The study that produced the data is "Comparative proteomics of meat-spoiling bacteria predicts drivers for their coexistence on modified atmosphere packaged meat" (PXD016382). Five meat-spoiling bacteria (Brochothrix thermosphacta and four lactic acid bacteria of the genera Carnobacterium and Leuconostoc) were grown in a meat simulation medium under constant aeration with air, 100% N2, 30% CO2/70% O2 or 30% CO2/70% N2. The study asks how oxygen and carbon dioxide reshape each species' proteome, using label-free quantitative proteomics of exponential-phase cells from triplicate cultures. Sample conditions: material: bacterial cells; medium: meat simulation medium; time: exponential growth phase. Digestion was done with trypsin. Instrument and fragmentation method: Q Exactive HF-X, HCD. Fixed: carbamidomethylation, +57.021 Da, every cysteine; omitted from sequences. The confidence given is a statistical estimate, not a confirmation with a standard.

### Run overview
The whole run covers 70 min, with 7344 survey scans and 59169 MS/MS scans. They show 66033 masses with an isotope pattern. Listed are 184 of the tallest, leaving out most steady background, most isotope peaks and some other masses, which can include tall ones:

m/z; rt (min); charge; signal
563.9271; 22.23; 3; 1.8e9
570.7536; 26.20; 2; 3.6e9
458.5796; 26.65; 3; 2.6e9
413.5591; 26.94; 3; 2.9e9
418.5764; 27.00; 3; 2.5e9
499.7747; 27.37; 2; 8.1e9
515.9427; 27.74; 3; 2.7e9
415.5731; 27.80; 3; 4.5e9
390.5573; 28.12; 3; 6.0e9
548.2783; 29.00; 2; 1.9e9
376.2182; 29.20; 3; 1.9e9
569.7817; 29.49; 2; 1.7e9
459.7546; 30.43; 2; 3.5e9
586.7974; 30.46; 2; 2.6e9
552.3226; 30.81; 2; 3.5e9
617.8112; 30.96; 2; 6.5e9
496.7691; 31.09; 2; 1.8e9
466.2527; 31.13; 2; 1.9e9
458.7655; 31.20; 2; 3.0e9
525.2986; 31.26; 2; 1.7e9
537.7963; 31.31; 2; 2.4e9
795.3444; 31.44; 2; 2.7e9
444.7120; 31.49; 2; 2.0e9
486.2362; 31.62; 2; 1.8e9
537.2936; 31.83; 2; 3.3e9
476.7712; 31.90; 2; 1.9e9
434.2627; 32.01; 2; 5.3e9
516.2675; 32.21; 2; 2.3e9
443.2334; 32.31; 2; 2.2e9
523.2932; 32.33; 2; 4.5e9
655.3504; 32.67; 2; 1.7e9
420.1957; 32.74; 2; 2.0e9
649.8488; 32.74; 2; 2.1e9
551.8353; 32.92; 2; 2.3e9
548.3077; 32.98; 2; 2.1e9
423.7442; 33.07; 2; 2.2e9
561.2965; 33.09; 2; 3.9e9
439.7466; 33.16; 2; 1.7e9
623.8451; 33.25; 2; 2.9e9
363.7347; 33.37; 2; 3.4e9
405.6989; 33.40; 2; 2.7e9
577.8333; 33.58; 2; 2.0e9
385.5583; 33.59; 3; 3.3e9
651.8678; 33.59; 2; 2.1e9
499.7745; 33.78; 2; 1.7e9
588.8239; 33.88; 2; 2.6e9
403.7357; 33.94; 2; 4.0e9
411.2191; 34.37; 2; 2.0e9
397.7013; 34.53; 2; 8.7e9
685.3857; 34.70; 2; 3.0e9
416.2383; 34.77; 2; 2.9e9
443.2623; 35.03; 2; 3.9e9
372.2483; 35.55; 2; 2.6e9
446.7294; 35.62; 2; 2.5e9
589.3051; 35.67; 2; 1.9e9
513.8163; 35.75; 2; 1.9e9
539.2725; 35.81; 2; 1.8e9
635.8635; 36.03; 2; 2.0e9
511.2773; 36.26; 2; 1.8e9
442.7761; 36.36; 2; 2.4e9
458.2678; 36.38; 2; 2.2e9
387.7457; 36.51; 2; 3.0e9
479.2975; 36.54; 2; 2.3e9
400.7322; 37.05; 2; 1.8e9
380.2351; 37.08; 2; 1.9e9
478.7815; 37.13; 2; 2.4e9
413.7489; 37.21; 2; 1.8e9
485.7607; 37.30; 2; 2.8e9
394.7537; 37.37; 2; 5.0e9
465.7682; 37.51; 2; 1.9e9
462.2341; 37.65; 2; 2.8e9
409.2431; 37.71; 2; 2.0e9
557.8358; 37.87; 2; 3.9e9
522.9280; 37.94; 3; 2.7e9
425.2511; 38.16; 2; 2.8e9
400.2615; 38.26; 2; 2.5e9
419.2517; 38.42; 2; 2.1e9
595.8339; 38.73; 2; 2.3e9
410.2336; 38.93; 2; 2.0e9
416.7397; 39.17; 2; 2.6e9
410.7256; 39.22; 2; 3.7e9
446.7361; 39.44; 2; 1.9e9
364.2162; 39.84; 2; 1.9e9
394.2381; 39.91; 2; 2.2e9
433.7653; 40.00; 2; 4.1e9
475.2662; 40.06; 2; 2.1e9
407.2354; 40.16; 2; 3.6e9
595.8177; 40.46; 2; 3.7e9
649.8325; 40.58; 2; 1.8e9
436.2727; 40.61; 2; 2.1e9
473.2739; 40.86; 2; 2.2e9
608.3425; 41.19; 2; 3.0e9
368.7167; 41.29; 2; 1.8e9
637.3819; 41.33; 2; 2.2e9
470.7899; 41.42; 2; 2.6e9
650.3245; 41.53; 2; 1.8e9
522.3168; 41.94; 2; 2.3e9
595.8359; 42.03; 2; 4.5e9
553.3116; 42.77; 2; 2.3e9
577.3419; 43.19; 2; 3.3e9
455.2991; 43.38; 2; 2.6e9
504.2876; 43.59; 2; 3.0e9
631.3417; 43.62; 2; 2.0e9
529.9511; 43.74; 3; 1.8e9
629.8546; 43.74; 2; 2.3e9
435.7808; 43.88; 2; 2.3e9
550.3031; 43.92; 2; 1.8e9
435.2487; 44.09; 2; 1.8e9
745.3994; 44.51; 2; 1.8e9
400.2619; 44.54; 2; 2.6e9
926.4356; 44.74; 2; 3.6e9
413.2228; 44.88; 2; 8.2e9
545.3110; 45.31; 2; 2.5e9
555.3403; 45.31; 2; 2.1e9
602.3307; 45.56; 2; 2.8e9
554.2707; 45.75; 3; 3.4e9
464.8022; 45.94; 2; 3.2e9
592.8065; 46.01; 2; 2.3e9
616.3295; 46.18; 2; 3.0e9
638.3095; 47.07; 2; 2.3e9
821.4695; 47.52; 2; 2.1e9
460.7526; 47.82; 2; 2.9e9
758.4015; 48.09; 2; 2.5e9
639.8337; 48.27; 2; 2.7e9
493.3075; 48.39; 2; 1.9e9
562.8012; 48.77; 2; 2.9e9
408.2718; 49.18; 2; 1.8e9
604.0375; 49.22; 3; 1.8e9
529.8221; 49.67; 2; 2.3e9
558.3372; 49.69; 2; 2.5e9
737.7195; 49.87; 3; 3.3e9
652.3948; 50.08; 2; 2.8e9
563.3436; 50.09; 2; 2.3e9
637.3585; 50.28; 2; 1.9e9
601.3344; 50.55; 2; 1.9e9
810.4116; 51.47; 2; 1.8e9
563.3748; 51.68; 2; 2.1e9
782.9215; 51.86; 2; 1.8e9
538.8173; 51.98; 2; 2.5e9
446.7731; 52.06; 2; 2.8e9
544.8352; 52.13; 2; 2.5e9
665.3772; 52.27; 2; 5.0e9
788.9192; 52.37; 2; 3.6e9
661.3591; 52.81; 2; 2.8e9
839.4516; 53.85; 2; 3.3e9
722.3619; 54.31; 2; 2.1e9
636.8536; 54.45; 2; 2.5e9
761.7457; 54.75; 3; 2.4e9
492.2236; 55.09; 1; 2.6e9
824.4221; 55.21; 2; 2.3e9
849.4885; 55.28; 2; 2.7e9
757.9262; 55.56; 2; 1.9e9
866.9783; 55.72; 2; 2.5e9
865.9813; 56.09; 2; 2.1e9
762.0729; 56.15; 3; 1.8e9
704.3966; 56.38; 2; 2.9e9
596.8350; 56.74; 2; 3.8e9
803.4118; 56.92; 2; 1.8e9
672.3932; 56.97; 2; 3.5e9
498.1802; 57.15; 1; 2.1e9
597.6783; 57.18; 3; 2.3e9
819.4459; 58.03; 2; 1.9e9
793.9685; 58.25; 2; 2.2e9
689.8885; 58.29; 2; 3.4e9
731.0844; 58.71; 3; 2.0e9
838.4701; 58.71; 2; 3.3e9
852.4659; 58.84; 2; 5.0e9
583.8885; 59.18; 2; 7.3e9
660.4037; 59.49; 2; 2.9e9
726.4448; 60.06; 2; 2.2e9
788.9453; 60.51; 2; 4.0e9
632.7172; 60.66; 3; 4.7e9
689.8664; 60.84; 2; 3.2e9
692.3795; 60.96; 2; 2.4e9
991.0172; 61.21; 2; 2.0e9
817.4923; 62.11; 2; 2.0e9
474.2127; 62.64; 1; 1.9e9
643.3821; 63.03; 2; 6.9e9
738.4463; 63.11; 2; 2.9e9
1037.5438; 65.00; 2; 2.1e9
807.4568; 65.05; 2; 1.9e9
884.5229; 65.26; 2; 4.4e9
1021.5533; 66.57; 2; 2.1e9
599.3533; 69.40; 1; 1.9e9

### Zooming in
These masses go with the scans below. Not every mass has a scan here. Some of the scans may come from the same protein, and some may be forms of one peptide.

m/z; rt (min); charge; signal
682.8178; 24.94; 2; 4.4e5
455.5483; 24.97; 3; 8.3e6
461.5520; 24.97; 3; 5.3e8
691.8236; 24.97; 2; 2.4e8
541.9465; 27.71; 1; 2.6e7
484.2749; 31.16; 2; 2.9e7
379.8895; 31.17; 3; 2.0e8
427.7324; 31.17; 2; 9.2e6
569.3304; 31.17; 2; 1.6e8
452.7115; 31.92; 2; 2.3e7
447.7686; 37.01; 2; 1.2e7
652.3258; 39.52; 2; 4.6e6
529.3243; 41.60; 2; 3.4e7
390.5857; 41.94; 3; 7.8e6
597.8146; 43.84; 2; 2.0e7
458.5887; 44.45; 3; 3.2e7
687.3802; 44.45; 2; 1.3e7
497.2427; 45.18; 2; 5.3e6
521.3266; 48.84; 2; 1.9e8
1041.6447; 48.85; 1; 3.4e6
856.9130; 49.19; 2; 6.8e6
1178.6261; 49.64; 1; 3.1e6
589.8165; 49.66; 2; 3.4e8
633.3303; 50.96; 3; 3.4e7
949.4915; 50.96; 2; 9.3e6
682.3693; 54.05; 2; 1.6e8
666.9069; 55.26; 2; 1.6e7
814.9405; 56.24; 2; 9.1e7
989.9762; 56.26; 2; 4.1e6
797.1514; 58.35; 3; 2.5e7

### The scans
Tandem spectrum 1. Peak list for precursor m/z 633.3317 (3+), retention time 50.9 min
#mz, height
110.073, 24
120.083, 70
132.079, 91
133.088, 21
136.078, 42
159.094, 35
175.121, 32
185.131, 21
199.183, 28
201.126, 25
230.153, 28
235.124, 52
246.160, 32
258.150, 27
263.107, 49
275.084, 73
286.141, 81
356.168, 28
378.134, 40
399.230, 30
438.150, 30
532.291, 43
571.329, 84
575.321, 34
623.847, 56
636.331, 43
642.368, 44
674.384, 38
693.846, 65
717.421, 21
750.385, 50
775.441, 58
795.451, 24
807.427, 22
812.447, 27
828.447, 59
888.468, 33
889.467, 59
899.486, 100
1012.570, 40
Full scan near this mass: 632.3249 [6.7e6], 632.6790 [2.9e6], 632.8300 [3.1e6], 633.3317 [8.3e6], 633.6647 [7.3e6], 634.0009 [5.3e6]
Peak labels: 175.121 y1, 246.160 y2, 571.329 y5, 642.368 y6, 828.447 y7, 899.486 y8, 1012.570 y9, 575.321 y10^2+, 623.847 y11^2+, 812.447 y14^2+, 275.084 b2, 438.150 b3, 185.131 int(IA), 235.124 int(PH), 110.073 imm H, 136.078 imm Y, 159.094 imm W
Peptide matches:
  NCYLTPHIAWAPVEAR 0.90
Protein: Hydroxyacid dehydrogenase (CNY62_12065, A0A1D2LVK5)

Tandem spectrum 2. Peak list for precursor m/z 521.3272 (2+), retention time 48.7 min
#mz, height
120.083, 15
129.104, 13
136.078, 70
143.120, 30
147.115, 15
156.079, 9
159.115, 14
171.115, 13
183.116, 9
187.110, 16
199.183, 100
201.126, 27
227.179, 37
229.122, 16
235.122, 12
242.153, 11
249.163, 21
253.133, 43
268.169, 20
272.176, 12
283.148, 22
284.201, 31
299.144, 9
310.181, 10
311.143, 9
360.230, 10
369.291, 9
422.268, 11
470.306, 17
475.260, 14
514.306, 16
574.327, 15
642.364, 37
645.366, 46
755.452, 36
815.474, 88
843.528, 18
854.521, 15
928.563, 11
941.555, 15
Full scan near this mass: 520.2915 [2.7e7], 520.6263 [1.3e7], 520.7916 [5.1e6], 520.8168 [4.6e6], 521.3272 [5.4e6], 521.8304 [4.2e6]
Peak labels: 147.115 y1, 360.230 y3, 475.260 y4, 574.327 y5, 645.366 y6, 815.474 y8, 928.563 y9, 227.179 b2, 284.201 b3, 129.104 y1-H2O, 199.183 a2, 242.153 int(GIA)
Peptide matches:
  LLGIAVDNVK 0.99
Protein: Hydroxyacid dehydrogenase (CNY62_12065, A0A1D2LVK5)
Another precursor seems to contribute: VSVLQELPR (2+), giving 187.110 b2, 272.176 y2, 514.306 y4, 642.364 y5, 755.452 y6, 854.521 y7, 941.555 y8

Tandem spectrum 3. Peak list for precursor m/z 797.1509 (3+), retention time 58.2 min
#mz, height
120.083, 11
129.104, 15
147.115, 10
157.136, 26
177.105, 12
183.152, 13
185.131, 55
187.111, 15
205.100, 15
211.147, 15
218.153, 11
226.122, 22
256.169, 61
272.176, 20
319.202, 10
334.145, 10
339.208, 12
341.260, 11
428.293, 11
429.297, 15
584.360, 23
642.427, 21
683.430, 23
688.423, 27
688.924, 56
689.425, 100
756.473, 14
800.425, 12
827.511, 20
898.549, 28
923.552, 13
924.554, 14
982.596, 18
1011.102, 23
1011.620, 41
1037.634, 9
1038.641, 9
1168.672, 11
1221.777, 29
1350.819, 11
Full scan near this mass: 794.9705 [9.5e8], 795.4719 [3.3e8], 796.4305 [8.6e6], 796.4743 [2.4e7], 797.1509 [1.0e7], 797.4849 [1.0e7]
Peak labels: 147.115 y1, 218.153 y2, 319.202 y3, 642.427 y6, 756.473 y7, 827.511 y8, 898.549 y9, 1221.777 y12, 1350.819 y13, 982.596 y19^2+, 1011.102 y20^2+, 185.131 b2, 256.169 b3, 1168.672 b12, 129.104 y1-H2O, 157.136 a2, 183.152 int(PI-CO), 211.147 int(PI), 428.293 int(VVTK)
Peptide matches:
  IAALGADVVTKEPILAANPLLTAK 0.99
Protein: Hydroxyacid dehydrogenase (CNY62_12065, A0A1D2LVK5)

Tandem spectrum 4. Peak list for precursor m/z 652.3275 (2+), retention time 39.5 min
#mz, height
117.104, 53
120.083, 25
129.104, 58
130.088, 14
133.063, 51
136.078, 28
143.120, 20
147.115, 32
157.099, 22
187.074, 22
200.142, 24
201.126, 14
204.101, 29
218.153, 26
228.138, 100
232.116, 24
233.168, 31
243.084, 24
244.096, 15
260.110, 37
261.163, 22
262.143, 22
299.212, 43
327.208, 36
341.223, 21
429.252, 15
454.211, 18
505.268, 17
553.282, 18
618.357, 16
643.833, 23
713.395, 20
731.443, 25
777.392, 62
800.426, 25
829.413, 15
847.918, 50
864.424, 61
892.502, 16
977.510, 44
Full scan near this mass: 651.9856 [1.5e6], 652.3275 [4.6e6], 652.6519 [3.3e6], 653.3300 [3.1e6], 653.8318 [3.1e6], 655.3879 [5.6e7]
Peak labels: 133.063 y1, 204.101 y2, 261.163 b2, 187.074 y2-NH3, 233.168 a2, 120.083 imm F
Peptide matches:
  FLEGTPQNNVAN 0.45
Protein: Hydroxyacid dehydrogenase (CNY62_12065, A0A1D2LVK5), if the peptide is right

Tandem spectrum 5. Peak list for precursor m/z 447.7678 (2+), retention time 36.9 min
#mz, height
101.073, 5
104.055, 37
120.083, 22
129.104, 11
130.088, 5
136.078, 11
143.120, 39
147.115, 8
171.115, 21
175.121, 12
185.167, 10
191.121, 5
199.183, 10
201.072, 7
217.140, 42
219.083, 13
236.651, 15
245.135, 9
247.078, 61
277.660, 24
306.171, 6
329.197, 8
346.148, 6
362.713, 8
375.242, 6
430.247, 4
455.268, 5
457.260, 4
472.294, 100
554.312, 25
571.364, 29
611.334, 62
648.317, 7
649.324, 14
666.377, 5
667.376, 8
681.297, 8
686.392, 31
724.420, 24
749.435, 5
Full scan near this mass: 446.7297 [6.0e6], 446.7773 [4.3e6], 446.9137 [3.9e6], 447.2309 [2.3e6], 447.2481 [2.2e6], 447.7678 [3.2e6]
Peak labels: no assignments
Peptide matches: not identified

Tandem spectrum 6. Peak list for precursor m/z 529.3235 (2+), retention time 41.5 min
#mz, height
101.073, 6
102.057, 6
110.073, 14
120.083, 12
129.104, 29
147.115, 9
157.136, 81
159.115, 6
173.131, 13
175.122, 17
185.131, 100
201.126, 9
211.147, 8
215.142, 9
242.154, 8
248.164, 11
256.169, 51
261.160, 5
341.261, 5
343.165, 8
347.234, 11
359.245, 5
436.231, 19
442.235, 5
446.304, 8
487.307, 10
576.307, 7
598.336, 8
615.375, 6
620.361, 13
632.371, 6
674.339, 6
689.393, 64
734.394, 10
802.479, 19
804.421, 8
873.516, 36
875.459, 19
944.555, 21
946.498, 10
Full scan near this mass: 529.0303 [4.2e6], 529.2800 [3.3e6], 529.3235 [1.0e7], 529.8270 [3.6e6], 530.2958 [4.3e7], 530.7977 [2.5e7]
Against scan 3, the neutral mass is about 1331.80 Da lighter. Shared peaks include scan 3's b2, b3 and y1.
Peak labels: 147.115 y1, 248.164 y2, 347.234 y3, 446.304 y4, 632.371 y6, 689.393 y7, 802.479 y8, 873.516 y9, 944.555 y10, 185.131 b2, 256.169 b3, 129.104 y1-H2O, 157.136 a2, 173.131 int(VT-CO), 201.126 int(VT), 242.154 int(ALG), 343.165 int(GADV)
Peptide matches:
  IAALGADVVTK 0.99
Protein: Hydroxyacid dehydrogenase (CNY62_12065, A0A1D2LVK5)
Another precursor seems to contribute: LAADLSDLNK (2+), giving 261.160 y2, 576.307 y5, 804.421 y7, 875.459 y8, 946.498 y9

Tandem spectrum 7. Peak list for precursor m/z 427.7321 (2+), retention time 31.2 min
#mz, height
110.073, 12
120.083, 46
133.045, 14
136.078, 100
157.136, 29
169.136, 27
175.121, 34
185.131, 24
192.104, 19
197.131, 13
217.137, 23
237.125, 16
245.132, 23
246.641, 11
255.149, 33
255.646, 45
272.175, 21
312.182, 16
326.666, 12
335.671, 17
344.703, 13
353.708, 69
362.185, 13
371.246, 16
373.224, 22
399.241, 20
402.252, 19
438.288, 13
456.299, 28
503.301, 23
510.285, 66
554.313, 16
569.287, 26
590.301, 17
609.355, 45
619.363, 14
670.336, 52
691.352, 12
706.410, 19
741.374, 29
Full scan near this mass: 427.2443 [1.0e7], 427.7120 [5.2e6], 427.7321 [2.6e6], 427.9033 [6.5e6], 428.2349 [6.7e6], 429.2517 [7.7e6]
Peak labels: 175.121 y1, 312.182 y2, 569.287 y5, 670.336 y6, 335.671 y6^2+, 741.374 y7, 185.131 b2, 326.666 y6-H2O^2+, 362.185 y7-H2O^2+, 157.136 a2, 110.073 imm H
Peptide matches:
  IATGAEHR 0.99
Protein: Thioredoxin reductase (trxB, A0A1D2LGG2)

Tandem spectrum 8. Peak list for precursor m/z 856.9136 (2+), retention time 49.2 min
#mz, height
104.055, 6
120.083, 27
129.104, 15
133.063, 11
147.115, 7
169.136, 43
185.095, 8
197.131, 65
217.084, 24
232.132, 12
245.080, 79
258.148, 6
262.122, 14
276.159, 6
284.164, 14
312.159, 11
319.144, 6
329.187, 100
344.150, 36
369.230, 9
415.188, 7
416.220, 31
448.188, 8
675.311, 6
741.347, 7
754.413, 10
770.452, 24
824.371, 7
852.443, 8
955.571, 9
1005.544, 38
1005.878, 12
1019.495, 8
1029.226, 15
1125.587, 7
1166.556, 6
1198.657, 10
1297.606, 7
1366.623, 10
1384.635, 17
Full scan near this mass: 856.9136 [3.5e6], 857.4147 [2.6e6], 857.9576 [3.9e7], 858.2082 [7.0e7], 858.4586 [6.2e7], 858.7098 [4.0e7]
Peak labels: 133.063 y1, 232.132 y2, 329.187 y3, 416.220 y4, 262.122 b2, 319.144 b3, 448.188 b4, 675.311 b6, 1019.495 b9, 1166.556 b10, 1297.606 b11, 1384.635 b12, 741.347 b13^2+, 312.159 y3-NH3, 1366.623 b12-H2O, 284.164 int(SPV), 104.055 imm M, 120.083 imm F
Peptide matches:
  FNGELNKTDFMSPVN 0.99
Protein: Putative transcriptional regulator (MarR family) (BTBSAS_280001, A0A1D2LNV3)

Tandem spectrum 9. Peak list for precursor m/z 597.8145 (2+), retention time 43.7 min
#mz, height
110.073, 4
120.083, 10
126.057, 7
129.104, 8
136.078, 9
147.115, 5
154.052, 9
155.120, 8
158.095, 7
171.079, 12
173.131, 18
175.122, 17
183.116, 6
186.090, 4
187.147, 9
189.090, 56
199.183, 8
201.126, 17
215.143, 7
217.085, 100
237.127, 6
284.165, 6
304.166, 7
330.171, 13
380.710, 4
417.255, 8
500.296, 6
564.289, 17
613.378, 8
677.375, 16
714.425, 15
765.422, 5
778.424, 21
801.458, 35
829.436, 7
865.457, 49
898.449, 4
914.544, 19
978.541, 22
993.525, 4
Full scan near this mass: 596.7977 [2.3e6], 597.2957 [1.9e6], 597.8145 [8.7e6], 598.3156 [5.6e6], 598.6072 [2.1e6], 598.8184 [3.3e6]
Peak labels: 175.122 y1, 304.166 y2, 417.255 y3, 564.289 y4, 677.375 y5, 778.424 y6, 865.457 y7, 978.541 y8, 217.085 b2, 330.171 b3, 158.095 y1-NH3, 613.378 y5-CH4SO, 714.425 y6-CH4SO, 380.710 y6-H2O^2+, 801.458 y7-CH4SO, 914.544 y8-CH4SO, 189.090 a2, 173.131 int(LS-CO), 183.116 int(LS-H2O), 187.147 int(TL-CO), 201.126 int(LS), 215.143 int(TL)
Peptide matches:
  SELSTLM(+15.99)IER 0.99
Protein: Thioredoxin reductase (trxB, A0A1D2LGG2)

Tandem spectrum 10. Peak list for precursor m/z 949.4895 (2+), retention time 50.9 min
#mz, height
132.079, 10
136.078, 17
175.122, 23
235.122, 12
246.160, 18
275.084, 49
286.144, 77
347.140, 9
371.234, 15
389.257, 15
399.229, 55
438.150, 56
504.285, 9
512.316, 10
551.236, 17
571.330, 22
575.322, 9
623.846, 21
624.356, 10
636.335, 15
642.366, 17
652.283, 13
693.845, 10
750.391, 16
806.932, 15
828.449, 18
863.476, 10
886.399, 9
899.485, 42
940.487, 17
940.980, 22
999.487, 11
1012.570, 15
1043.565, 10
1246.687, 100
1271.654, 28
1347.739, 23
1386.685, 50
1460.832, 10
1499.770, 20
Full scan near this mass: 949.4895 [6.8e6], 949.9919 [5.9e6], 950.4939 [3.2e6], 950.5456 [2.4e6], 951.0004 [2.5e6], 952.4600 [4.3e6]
Same neutral mass as scan 1, in a different charge state and at about the same time. Shared peaks include that scan's y2, y5, y6, y7, y8, y9, y10^2+ and y11^2+.
Peak labels: 175.122 y1, 246.160 y2, 571.330 y5, 642.366 y6, 828.449 y7, 899.485 y8, 1012.570 y9, 575.322 y10^2+, 1246.687 y11, 623.846 y11^2+, 1347.739 y12, 1460.832 y13, 275.084 b2, 438.150 b3, 551.236 b4, 652.283 b5, 886.399 b7, 999.487 b8, 624.356 y6-H2O, 940.487 precursor-H2O^2+, 940.980 precursor-NH3^2+, 235.122 int(PH), 136.078 imm Y
Peptide matches:
  NCYLTPHIAWAPVEAR 0.99
Protein: Hydroxyacid dehydrogenase (CNY62_12065, A0A1D2LVK5)

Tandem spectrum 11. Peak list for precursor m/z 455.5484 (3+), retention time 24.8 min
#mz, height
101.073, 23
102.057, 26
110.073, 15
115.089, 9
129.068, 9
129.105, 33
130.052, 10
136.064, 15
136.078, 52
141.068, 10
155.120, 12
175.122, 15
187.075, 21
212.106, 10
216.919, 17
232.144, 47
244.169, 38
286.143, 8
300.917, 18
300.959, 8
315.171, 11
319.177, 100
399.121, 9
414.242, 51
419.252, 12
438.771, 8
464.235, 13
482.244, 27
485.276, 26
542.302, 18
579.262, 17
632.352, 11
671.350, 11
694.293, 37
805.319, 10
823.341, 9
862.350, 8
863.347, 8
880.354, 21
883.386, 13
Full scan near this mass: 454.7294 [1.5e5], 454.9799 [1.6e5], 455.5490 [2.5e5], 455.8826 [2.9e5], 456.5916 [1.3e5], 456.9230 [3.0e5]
Peak labels: 175.122 y1, 232.144 y2, 319.177 y3, 482.244 y4, 579.262 y5, 694.293 y6, 823.341 y7, 880.354 y8, 315.171 b3, 414.242 b4, 485.276 b5, 542.302 b6, 671.350 b7, 883.386 b9, 464.235 y4-H2O, 805.319 y7-H2O, 862.350 y8-H2O, 101.073 int(AG-CO), 129.068 int(AG), 187.075 int(AD), 286.143 int(ADV), 399.121 int(GEDD(-18.01)), 102.057 imm E, 136.078 imm Y, 863.347 y8-H2O isotope
Peptide matches:
  KADVAGEDD(-18.01)YSGR 0.85
Protein: Thioredoxin reductase (trxB, A0A1D2LGG2)

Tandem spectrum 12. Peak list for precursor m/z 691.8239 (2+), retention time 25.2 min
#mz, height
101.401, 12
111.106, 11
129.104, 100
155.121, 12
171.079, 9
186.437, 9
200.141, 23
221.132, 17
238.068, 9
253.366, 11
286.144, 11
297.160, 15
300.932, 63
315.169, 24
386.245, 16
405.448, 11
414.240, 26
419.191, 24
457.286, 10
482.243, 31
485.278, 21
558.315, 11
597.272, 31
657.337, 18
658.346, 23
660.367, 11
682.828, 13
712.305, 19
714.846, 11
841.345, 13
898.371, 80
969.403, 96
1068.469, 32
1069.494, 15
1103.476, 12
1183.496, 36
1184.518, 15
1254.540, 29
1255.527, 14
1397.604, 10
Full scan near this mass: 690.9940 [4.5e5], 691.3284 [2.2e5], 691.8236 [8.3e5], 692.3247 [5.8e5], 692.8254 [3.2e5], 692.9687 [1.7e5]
Compared with scan 11, this peptide measures about 18.01 Da heavier. The peaks in common include scan 11's b3, b4, b5 and y4. Moved by the same mass: scan 11's y5 to 597.272, y6 to 712.305, y7 to 841.345, y8 to 898.371.
Peak labels: 482.243 y4, 597.272 y5, 712.305 y6, 841.345 y7, 898.371 y8, 969.403 y9, 1068.469 y10, 1183.496 y11, 1254.540 y12, 200.141 b2, 315.169 b3, 414.240 b4, 485.278 b5, 297.160 b3-H2O, 386.245 a4, 457.286 a5, 286.144 int(ADV)
Peptide matches:
  KADVAGEDDYSGR 0.99
Protein: Thioredoxin reductase (trxB, A0A1D2LGG2)

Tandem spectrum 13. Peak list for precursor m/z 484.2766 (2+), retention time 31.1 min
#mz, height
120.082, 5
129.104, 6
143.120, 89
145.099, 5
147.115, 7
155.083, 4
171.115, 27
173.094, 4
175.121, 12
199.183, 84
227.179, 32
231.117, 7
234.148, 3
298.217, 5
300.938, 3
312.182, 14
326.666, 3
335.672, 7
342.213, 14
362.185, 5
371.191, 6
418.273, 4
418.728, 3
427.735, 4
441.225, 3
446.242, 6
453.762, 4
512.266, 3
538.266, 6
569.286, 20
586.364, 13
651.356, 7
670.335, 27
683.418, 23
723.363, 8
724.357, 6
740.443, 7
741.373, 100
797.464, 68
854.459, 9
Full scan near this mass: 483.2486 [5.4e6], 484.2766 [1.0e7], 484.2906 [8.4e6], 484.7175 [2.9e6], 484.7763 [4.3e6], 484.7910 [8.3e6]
Relative to scan 7, this peptide measures about 113.09 Da heavier. The two peak together, so the shorter may have broken off the longer in the ion source. The peaks in common include that scan's y1, y2, y5, y6, y6^2+ and y7. Moved by the same mass: scan 7's b2 to 298.217 (b3 here).
Peak labels: 175.121 y1, 312.182 y2, 441.225 y3, 512.266 y4, 569.286 y5, 670.335 y6, 335.672 y6^2+, 741.373 y7, 371.191 y7^2+, 854.459 y8, 427.735 y8^2+, 227.179 b2, 298.217 b3, 326.666 y6-H2O^2+, 723.363 y7-H2O, 362.185 y7-H2O^2+, 418.728 y8-H2O^2+, 199.183 a2, 145.099 int(AT-CO), 155.083 int(AT-H2O), 173.094 int(AT)
Peptide matches:
  IIATGAEHR 0.99
Protein: Thioredoxin reductase (trxB, A0A1D2LGG2)

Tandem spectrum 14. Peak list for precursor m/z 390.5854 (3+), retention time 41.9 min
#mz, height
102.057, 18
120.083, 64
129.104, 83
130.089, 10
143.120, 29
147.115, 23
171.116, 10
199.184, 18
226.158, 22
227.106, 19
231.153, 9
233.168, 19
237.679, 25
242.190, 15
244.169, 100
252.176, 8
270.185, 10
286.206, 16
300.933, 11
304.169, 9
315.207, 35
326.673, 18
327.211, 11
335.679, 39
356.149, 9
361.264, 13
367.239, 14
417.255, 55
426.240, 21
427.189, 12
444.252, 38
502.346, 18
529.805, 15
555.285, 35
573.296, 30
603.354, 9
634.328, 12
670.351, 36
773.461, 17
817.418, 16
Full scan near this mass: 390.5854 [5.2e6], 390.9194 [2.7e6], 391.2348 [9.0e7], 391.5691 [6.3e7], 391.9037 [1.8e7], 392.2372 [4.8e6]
Compared with scan 2, this peptide measures about 128.09 Da heavier. Recurring here: scan 2's y1. Shifted by that mass: that scan's y4 to 603.354 (y5 here), y6 to 773.461 (y7 here).
Peak labels: 147.115 y1, 603.354 y5, 773.461 y7, 130.089 y1-NH3, 199.184 a2
Peptide matches:
  LLGIAVDNVKK 0.90
Protein: Hydroxyacid dehydrogenase (CNY62_12065, A0A1D2LVK5)

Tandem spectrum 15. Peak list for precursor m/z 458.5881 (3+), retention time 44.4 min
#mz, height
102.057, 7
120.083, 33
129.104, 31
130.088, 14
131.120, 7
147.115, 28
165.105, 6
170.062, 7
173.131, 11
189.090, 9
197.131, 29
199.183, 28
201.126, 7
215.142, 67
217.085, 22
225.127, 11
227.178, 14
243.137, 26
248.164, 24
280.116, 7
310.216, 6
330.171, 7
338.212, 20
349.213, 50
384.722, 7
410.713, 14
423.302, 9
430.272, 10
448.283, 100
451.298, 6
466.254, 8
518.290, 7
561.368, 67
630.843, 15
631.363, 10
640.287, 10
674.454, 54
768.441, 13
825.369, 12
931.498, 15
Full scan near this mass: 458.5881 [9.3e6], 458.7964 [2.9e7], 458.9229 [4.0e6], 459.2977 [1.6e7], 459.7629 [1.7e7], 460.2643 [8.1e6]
Peak labels: 147.115 y1, 518.290 y4, 768.441 y6, 384.722 y6^2+, 931.498 y7, 466.254 y7^2+, 201.126 b2, 330.171 b3, 129.104 y1-H2O, 130.088 y1-NH3, 173.131 a2, 102.057 imm E
Peptide matches:
  ISEIYHIELEK 0.90
Protein: Putative transcriptional regulator (MarR family) (BTBSAS_280001, A0A1D2LNV3)

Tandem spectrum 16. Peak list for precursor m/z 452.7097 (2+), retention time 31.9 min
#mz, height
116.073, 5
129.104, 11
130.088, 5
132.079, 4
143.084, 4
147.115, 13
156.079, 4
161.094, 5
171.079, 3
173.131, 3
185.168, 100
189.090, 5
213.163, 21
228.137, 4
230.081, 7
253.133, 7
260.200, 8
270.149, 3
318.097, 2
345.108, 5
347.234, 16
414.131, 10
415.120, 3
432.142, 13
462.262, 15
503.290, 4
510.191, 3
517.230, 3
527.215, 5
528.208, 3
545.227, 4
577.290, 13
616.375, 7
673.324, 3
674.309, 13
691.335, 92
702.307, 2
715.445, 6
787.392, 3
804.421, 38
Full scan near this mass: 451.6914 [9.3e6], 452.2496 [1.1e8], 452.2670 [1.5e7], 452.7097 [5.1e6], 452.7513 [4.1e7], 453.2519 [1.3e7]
Peak labels: no assignments
Peptide matches: no peptide assigned

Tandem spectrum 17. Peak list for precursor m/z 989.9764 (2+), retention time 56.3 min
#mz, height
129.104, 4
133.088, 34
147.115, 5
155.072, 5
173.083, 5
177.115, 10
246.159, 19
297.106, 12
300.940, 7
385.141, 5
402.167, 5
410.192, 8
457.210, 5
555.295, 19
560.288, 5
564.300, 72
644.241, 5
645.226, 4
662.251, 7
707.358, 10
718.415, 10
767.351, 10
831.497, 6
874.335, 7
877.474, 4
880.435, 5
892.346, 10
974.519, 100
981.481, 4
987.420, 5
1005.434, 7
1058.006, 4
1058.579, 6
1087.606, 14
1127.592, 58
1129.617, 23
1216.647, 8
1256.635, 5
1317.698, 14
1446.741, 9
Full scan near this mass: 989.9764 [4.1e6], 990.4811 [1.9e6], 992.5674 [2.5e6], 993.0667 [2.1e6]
Peak labels: 246.159 y2, 560.288 y6, 707.358 y7, 974.519 y10, 1087.606 y11, 1216.647 y12, 1317.698 y13, 1446.741 y14, 402.167 b4, 662.251 b6, 892.346 b8, 1005.434 b9, 385.141 b4-NH3, 644.241 b6-H2O, 645.226 b6-NH3, 874.335 b8-H2O, 987.420 b9-H2O
Peptide matches:
  TN(+0.98)ANMETEIPGIFAAGDAR 0.80
  TNAN(+0.98)METEIPGIFAAGDAR 0.15
Localization is not certain.
Protein: Thioredoxin reductase (trxB, A0A1D2LGG2)

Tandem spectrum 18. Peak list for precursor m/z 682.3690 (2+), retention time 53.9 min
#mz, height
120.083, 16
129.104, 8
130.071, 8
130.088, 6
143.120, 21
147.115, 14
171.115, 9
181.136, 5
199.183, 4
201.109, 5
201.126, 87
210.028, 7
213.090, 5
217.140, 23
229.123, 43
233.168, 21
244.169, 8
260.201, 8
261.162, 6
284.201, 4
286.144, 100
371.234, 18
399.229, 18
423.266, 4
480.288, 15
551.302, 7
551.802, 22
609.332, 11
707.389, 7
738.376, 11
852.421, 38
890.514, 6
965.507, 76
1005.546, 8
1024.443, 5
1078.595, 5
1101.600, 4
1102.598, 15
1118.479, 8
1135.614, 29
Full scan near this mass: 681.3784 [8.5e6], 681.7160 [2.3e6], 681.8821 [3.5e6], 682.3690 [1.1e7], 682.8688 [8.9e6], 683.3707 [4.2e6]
Peak labels: 147.115 y1, 260.201 y2, 423.266 y3, 480.288 y4, 609.332 y5, 738.376 y6, 852.421 y7, 965.507 y8, 1078.595 y9, 1135.614 y10, 229.123 b2, 286.144 b3, 399.229 b4, 129.104 y1-H2O, 130.088 y1-NH3, 201.126 a2, 371.234 a4, 143.120 int(LG-CO), 171.115 int(LG), 284.201 int(LGI)
Peptide matches:
  DLGILNEEGYIK 0.99
Protein: Thioredoxin reductase (trxB, A0A1D2LGG2)

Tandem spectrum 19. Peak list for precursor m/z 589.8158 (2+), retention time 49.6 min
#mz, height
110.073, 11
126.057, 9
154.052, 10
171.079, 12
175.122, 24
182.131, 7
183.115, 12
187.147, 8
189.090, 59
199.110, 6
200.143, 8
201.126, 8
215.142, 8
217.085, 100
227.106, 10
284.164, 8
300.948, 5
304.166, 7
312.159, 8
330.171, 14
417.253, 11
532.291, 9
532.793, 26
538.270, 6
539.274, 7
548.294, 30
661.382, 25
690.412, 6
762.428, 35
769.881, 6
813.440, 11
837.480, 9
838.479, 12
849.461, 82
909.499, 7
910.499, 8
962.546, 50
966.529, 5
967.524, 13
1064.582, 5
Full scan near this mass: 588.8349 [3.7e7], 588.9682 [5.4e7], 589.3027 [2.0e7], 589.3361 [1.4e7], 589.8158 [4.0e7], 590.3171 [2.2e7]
Compared with scan 9, the neutral mass is about 16.00 Da lighter. The peaks in common include that scan's b2, b3, y1, y2 and y3. Moved by the same mass: that scan's y4 to 548.294, y5 to 661.382, y6 to 762.428, y7 to 849.461, y8 to 962.546.
Peak labels: 175.122 y1, 304.166 y2, 417.253 y3, 548.294 y4, 661.382 y5, 762.428 y6, 849.461 y7, 962.546 y8, 217.085 b2, 330.171 b3, 312.159 b3-H2O, 189.090 a2, 183.115 int(LS-H2O), 187.147 int(TL-CO), 201.126 int(LS), 215.142 int(TL)
Peptide matches:
  SELSTLMIER 0.99
Protein: Thioredoxin reductase (trxB, A0A1D2LGG2)

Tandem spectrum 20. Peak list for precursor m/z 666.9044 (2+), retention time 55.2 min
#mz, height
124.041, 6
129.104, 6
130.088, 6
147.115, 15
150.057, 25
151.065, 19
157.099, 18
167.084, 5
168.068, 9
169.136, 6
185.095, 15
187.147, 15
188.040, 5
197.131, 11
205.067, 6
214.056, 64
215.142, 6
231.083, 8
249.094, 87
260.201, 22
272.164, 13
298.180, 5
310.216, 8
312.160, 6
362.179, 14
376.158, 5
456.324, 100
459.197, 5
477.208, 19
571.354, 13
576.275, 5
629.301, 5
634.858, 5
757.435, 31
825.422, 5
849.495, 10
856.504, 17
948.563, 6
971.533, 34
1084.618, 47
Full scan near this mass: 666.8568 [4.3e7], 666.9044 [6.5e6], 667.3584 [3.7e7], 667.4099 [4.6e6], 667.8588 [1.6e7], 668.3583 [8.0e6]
Peak labels: 147.115 y1, 849.495 y8, 948.563 y9, 215.142 b2, 272.164 b3, 129.104 y1-H2O, 130.088 y1-NH3, 197.131 b2-H2O, 856.504 b9-H2O, 187.147 a2
Peptide matches:
  TLGLVGYGLIAQK 0.90
Protein: Hydroxyacid dehydrogenase (CNY62_12065, A0A1D2LVK5)
Another precursor seems to contribute: TM(+15.99)LDVWDPVIK (2+), giving 249.094 b2, 260.201 y2, 362.179 b3, 456.324 y4, 477.208 b4, 571.354 y5, 576.275 b5, 757.435 y6, 971.533 y8, 1084.618 y9

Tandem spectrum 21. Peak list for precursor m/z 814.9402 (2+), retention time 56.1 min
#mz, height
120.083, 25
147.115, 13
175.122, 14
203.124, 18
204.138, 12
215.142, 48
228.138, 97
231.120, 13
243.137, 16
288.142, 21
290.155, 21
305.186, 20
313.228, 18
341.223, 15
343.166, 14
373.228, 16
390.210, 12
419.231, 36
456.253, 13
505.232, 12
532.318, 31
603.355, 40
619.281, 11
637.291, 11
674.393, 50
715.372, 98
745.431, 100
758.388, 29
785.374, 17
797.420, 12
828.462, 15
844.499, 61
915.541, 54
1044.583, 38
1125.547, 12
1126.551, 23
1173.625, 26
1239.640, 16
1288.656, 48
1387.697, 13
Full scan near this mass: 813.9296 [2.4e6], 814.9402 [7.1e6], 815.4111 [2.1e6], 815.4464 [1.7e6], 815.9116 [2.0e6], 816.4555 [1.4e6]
Peak labels: 147.115 y1, 204.138 y2, 305.186 y3, 419.231 y4, 532.318 y5, 603.355 y6, 674.393 y7, 745.431 y8, 844.499 y9, 915.541 y10, 1044.583 y11, 1173.625 y12, 1288.656 y13, 228.138 b3, 341.223 b4, 456.253 b5, 785.374 b8, 313.228 a4
Peptide matches:
  GGLLDEEAVAAALNTGK 0.99
Protein: Hydroxyacid dehydrogenase (CNY62_12065, A0A1D2LVK5)

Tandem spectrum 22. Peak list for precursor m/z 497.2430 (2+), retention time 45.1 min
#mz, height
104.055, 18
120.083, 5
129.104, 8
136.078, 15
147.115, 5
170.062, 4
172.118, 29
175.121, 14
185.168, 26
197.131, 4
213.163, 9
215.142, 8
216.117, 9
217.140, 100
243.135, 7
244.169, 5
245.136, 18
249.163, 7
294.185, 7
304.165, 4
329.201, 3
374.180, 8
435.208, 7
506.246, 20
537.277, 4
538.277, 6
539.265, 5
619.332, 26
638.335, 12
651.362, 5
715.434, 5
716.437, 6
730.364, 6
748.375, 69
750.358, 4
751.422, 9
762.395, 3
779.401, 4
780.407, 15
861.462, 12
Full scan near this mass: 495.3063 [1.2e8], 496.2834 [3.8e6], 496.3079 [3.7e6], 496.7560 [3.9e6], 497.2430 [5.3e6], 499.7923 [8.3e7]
Peak labels: no assignments
Peptide matches: none found

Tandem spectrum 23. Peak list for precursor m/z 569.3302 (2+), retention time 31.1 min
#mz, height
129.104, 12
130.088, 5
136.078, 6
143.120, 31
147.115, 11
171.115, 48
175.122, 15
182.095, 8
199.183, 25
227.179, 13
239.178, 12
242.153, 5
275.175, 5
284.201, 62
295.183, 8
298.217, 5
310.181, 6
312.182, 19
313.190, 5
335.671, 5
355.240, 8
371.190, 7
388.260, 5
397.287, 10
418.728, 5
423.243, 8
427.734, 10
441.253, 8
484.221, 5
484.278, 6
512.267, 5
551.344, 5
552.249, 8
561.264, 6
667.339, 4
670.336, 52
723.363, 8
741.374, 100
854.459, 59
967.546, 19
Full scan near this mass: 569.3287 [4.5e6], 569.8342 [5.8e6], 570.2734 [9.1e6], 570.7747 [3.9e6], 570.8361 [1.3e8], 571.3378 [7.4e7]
Compared with scan 13, this peptide measures about 170.11 Da heavier. The two peak together, so the shorter may have broken off the longer in the ion source. Recurring here: that scan's y2, y4, y6, y6^2+, y7, y7^2+, y8 and y8^2+. Shifted by that mass: scan 13's b2 to 397.287 (b4 here).
Peak labels: 175.122 y1, 312.182 y2, 512.267 y4, 670.336 y6, 335.671 y6^2+, 741.374 y7, 371.190 y7^2+, 854.459 y8, 427.734 y8^2+, 967.546 y9, 484.278 y9^2+, 171.115 b2, 284.201 b3, 397.287 b4, 723.363 y7-H2O, 418.728 y8-H2O^2+, 143.120 a2, 199.183 int(II-CO), 227.179 int(II), 298.217 int(IIA)
Peptide matches:
  AVIIATGAEHR 0.99
Protein: Thioredoxin reductase (trxB, A0A1D2LGG2)

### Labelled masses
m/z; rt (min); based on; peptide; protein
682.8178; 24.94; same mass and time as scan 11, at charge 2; KADVAGEDD(-18.01)YSGR; trxB
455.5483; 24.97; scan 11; KADVAGEDD(-18.01)YSGR; trxB
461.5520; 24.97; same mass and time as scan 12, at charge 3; KADVAGEDDYSGR; trxB
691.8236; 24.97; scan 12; KADVAGEDDYSGR; trxB
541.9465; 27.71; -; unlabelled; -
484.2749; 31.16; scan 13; IIATGAEHR; trxB
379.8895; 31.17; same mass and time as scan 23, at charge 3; AVIIATGAEHR; trxB
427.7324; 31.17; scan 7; IATGAEHR; trxB
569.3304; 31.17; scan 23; AVIIATGAEHR; trxB
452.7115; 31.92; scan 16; unlabelled; -
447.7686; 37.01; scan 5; unlabelled; -
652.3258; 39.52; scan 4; FLEGTPQNNVAN (only a guess); Hydroxyacid dehydrogenase (A0A1D2LVK5), if the peptide is right
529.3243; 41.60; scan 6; IAALGADVVTK; Hydroxyacid dehydrogenase (A0A1D2LVK5)
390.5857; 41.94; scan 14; LLGIAVDNVKK; Hydroxyacid dehydrogenase (A0A1D2LVK5)
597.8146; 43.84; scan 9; SELSTLM(+15.99)IER; trxB
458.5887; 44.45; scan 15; ISEIYHIELEK; Putative transcriptional regulator (MarR family) (A0A1D2LNV3)
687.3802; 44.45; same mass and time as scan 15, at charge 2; ISEIYHIELEK; Putative transcriptional regulator (MarR family) (A0A1D2LNV3)
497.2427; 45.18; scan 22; unlabelled; -
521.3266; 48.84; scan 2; LLGIAVDNVK; Hydroxyacid dehydrogenase (A0A1D2LVK5)
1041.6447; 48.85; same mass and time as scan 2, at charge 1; LLGIAVDNVK; Hydroxyacid dehydrogenase (A0A1D2LVK5)
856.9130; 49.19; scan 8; FNGELNKTDFMSPVN; Putative transcriptional regulator (MarR family) (A0A1D2LNV3)
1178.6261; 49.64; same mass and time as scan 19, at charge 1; SELSTLMIER; trxB
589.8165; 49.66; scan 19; SELSTLMIER; trxB
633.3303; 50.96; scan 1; NCYLTPHIAWAPVEAR; Hydroxyacid dehydrogenase (A0A1D2LVK5)
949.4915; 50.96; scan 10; NCYLTPHIAWAPVEAR; Hydroxyacid dehydrogenase (A0A1D2LVK5)
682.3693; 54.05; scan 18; DLGILNEEGYIK; trxB
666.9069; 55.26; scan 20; TLGLVGYGLIAQK; Hydroxyacid dehydrogenase (A0A1D2LVK5)
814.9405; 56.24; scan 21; GGLLDEEAVAAALNTGK; Hydroxyacid dehydrogenase (A0A1D2LVK5)
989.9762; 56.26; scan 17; TN(+0.98)ANMETEIPGIFAAGDAR (site uncertain); trxB
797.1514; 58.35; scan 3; IAALGADVVTKEPILAANPLLTAK; Hydroxyacid dehydrogenase (A0A1D2LVK5)

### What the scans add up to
- Scans 1, 2, 3, 6, 10, 14, 20 and 21: 7 peptides of Hydroxyacid dehydrogenase (CNY62_12065, A0A1D2LVK5). These scans cover residues 152-164, 240-296 and 299-309 of its 321 residues. Scan 4 may belong here too.
- Scans 7, 9, 11, 12, 13, 17, 18, 19 and 23: 7 peptides of Thioredoxin reductase (trxB, A0A1D2LGG2). These scans cover residues 29-38, 108-131 and 251-281 of its 319 residues.
- Scans 8 and 15: 2 peptides of Putative transcriptional regulator (MarR family) (BTBSAS_280001, A0A1D2LNV3). These scans cover residues 59-69 and 140-154 of its 154 residues.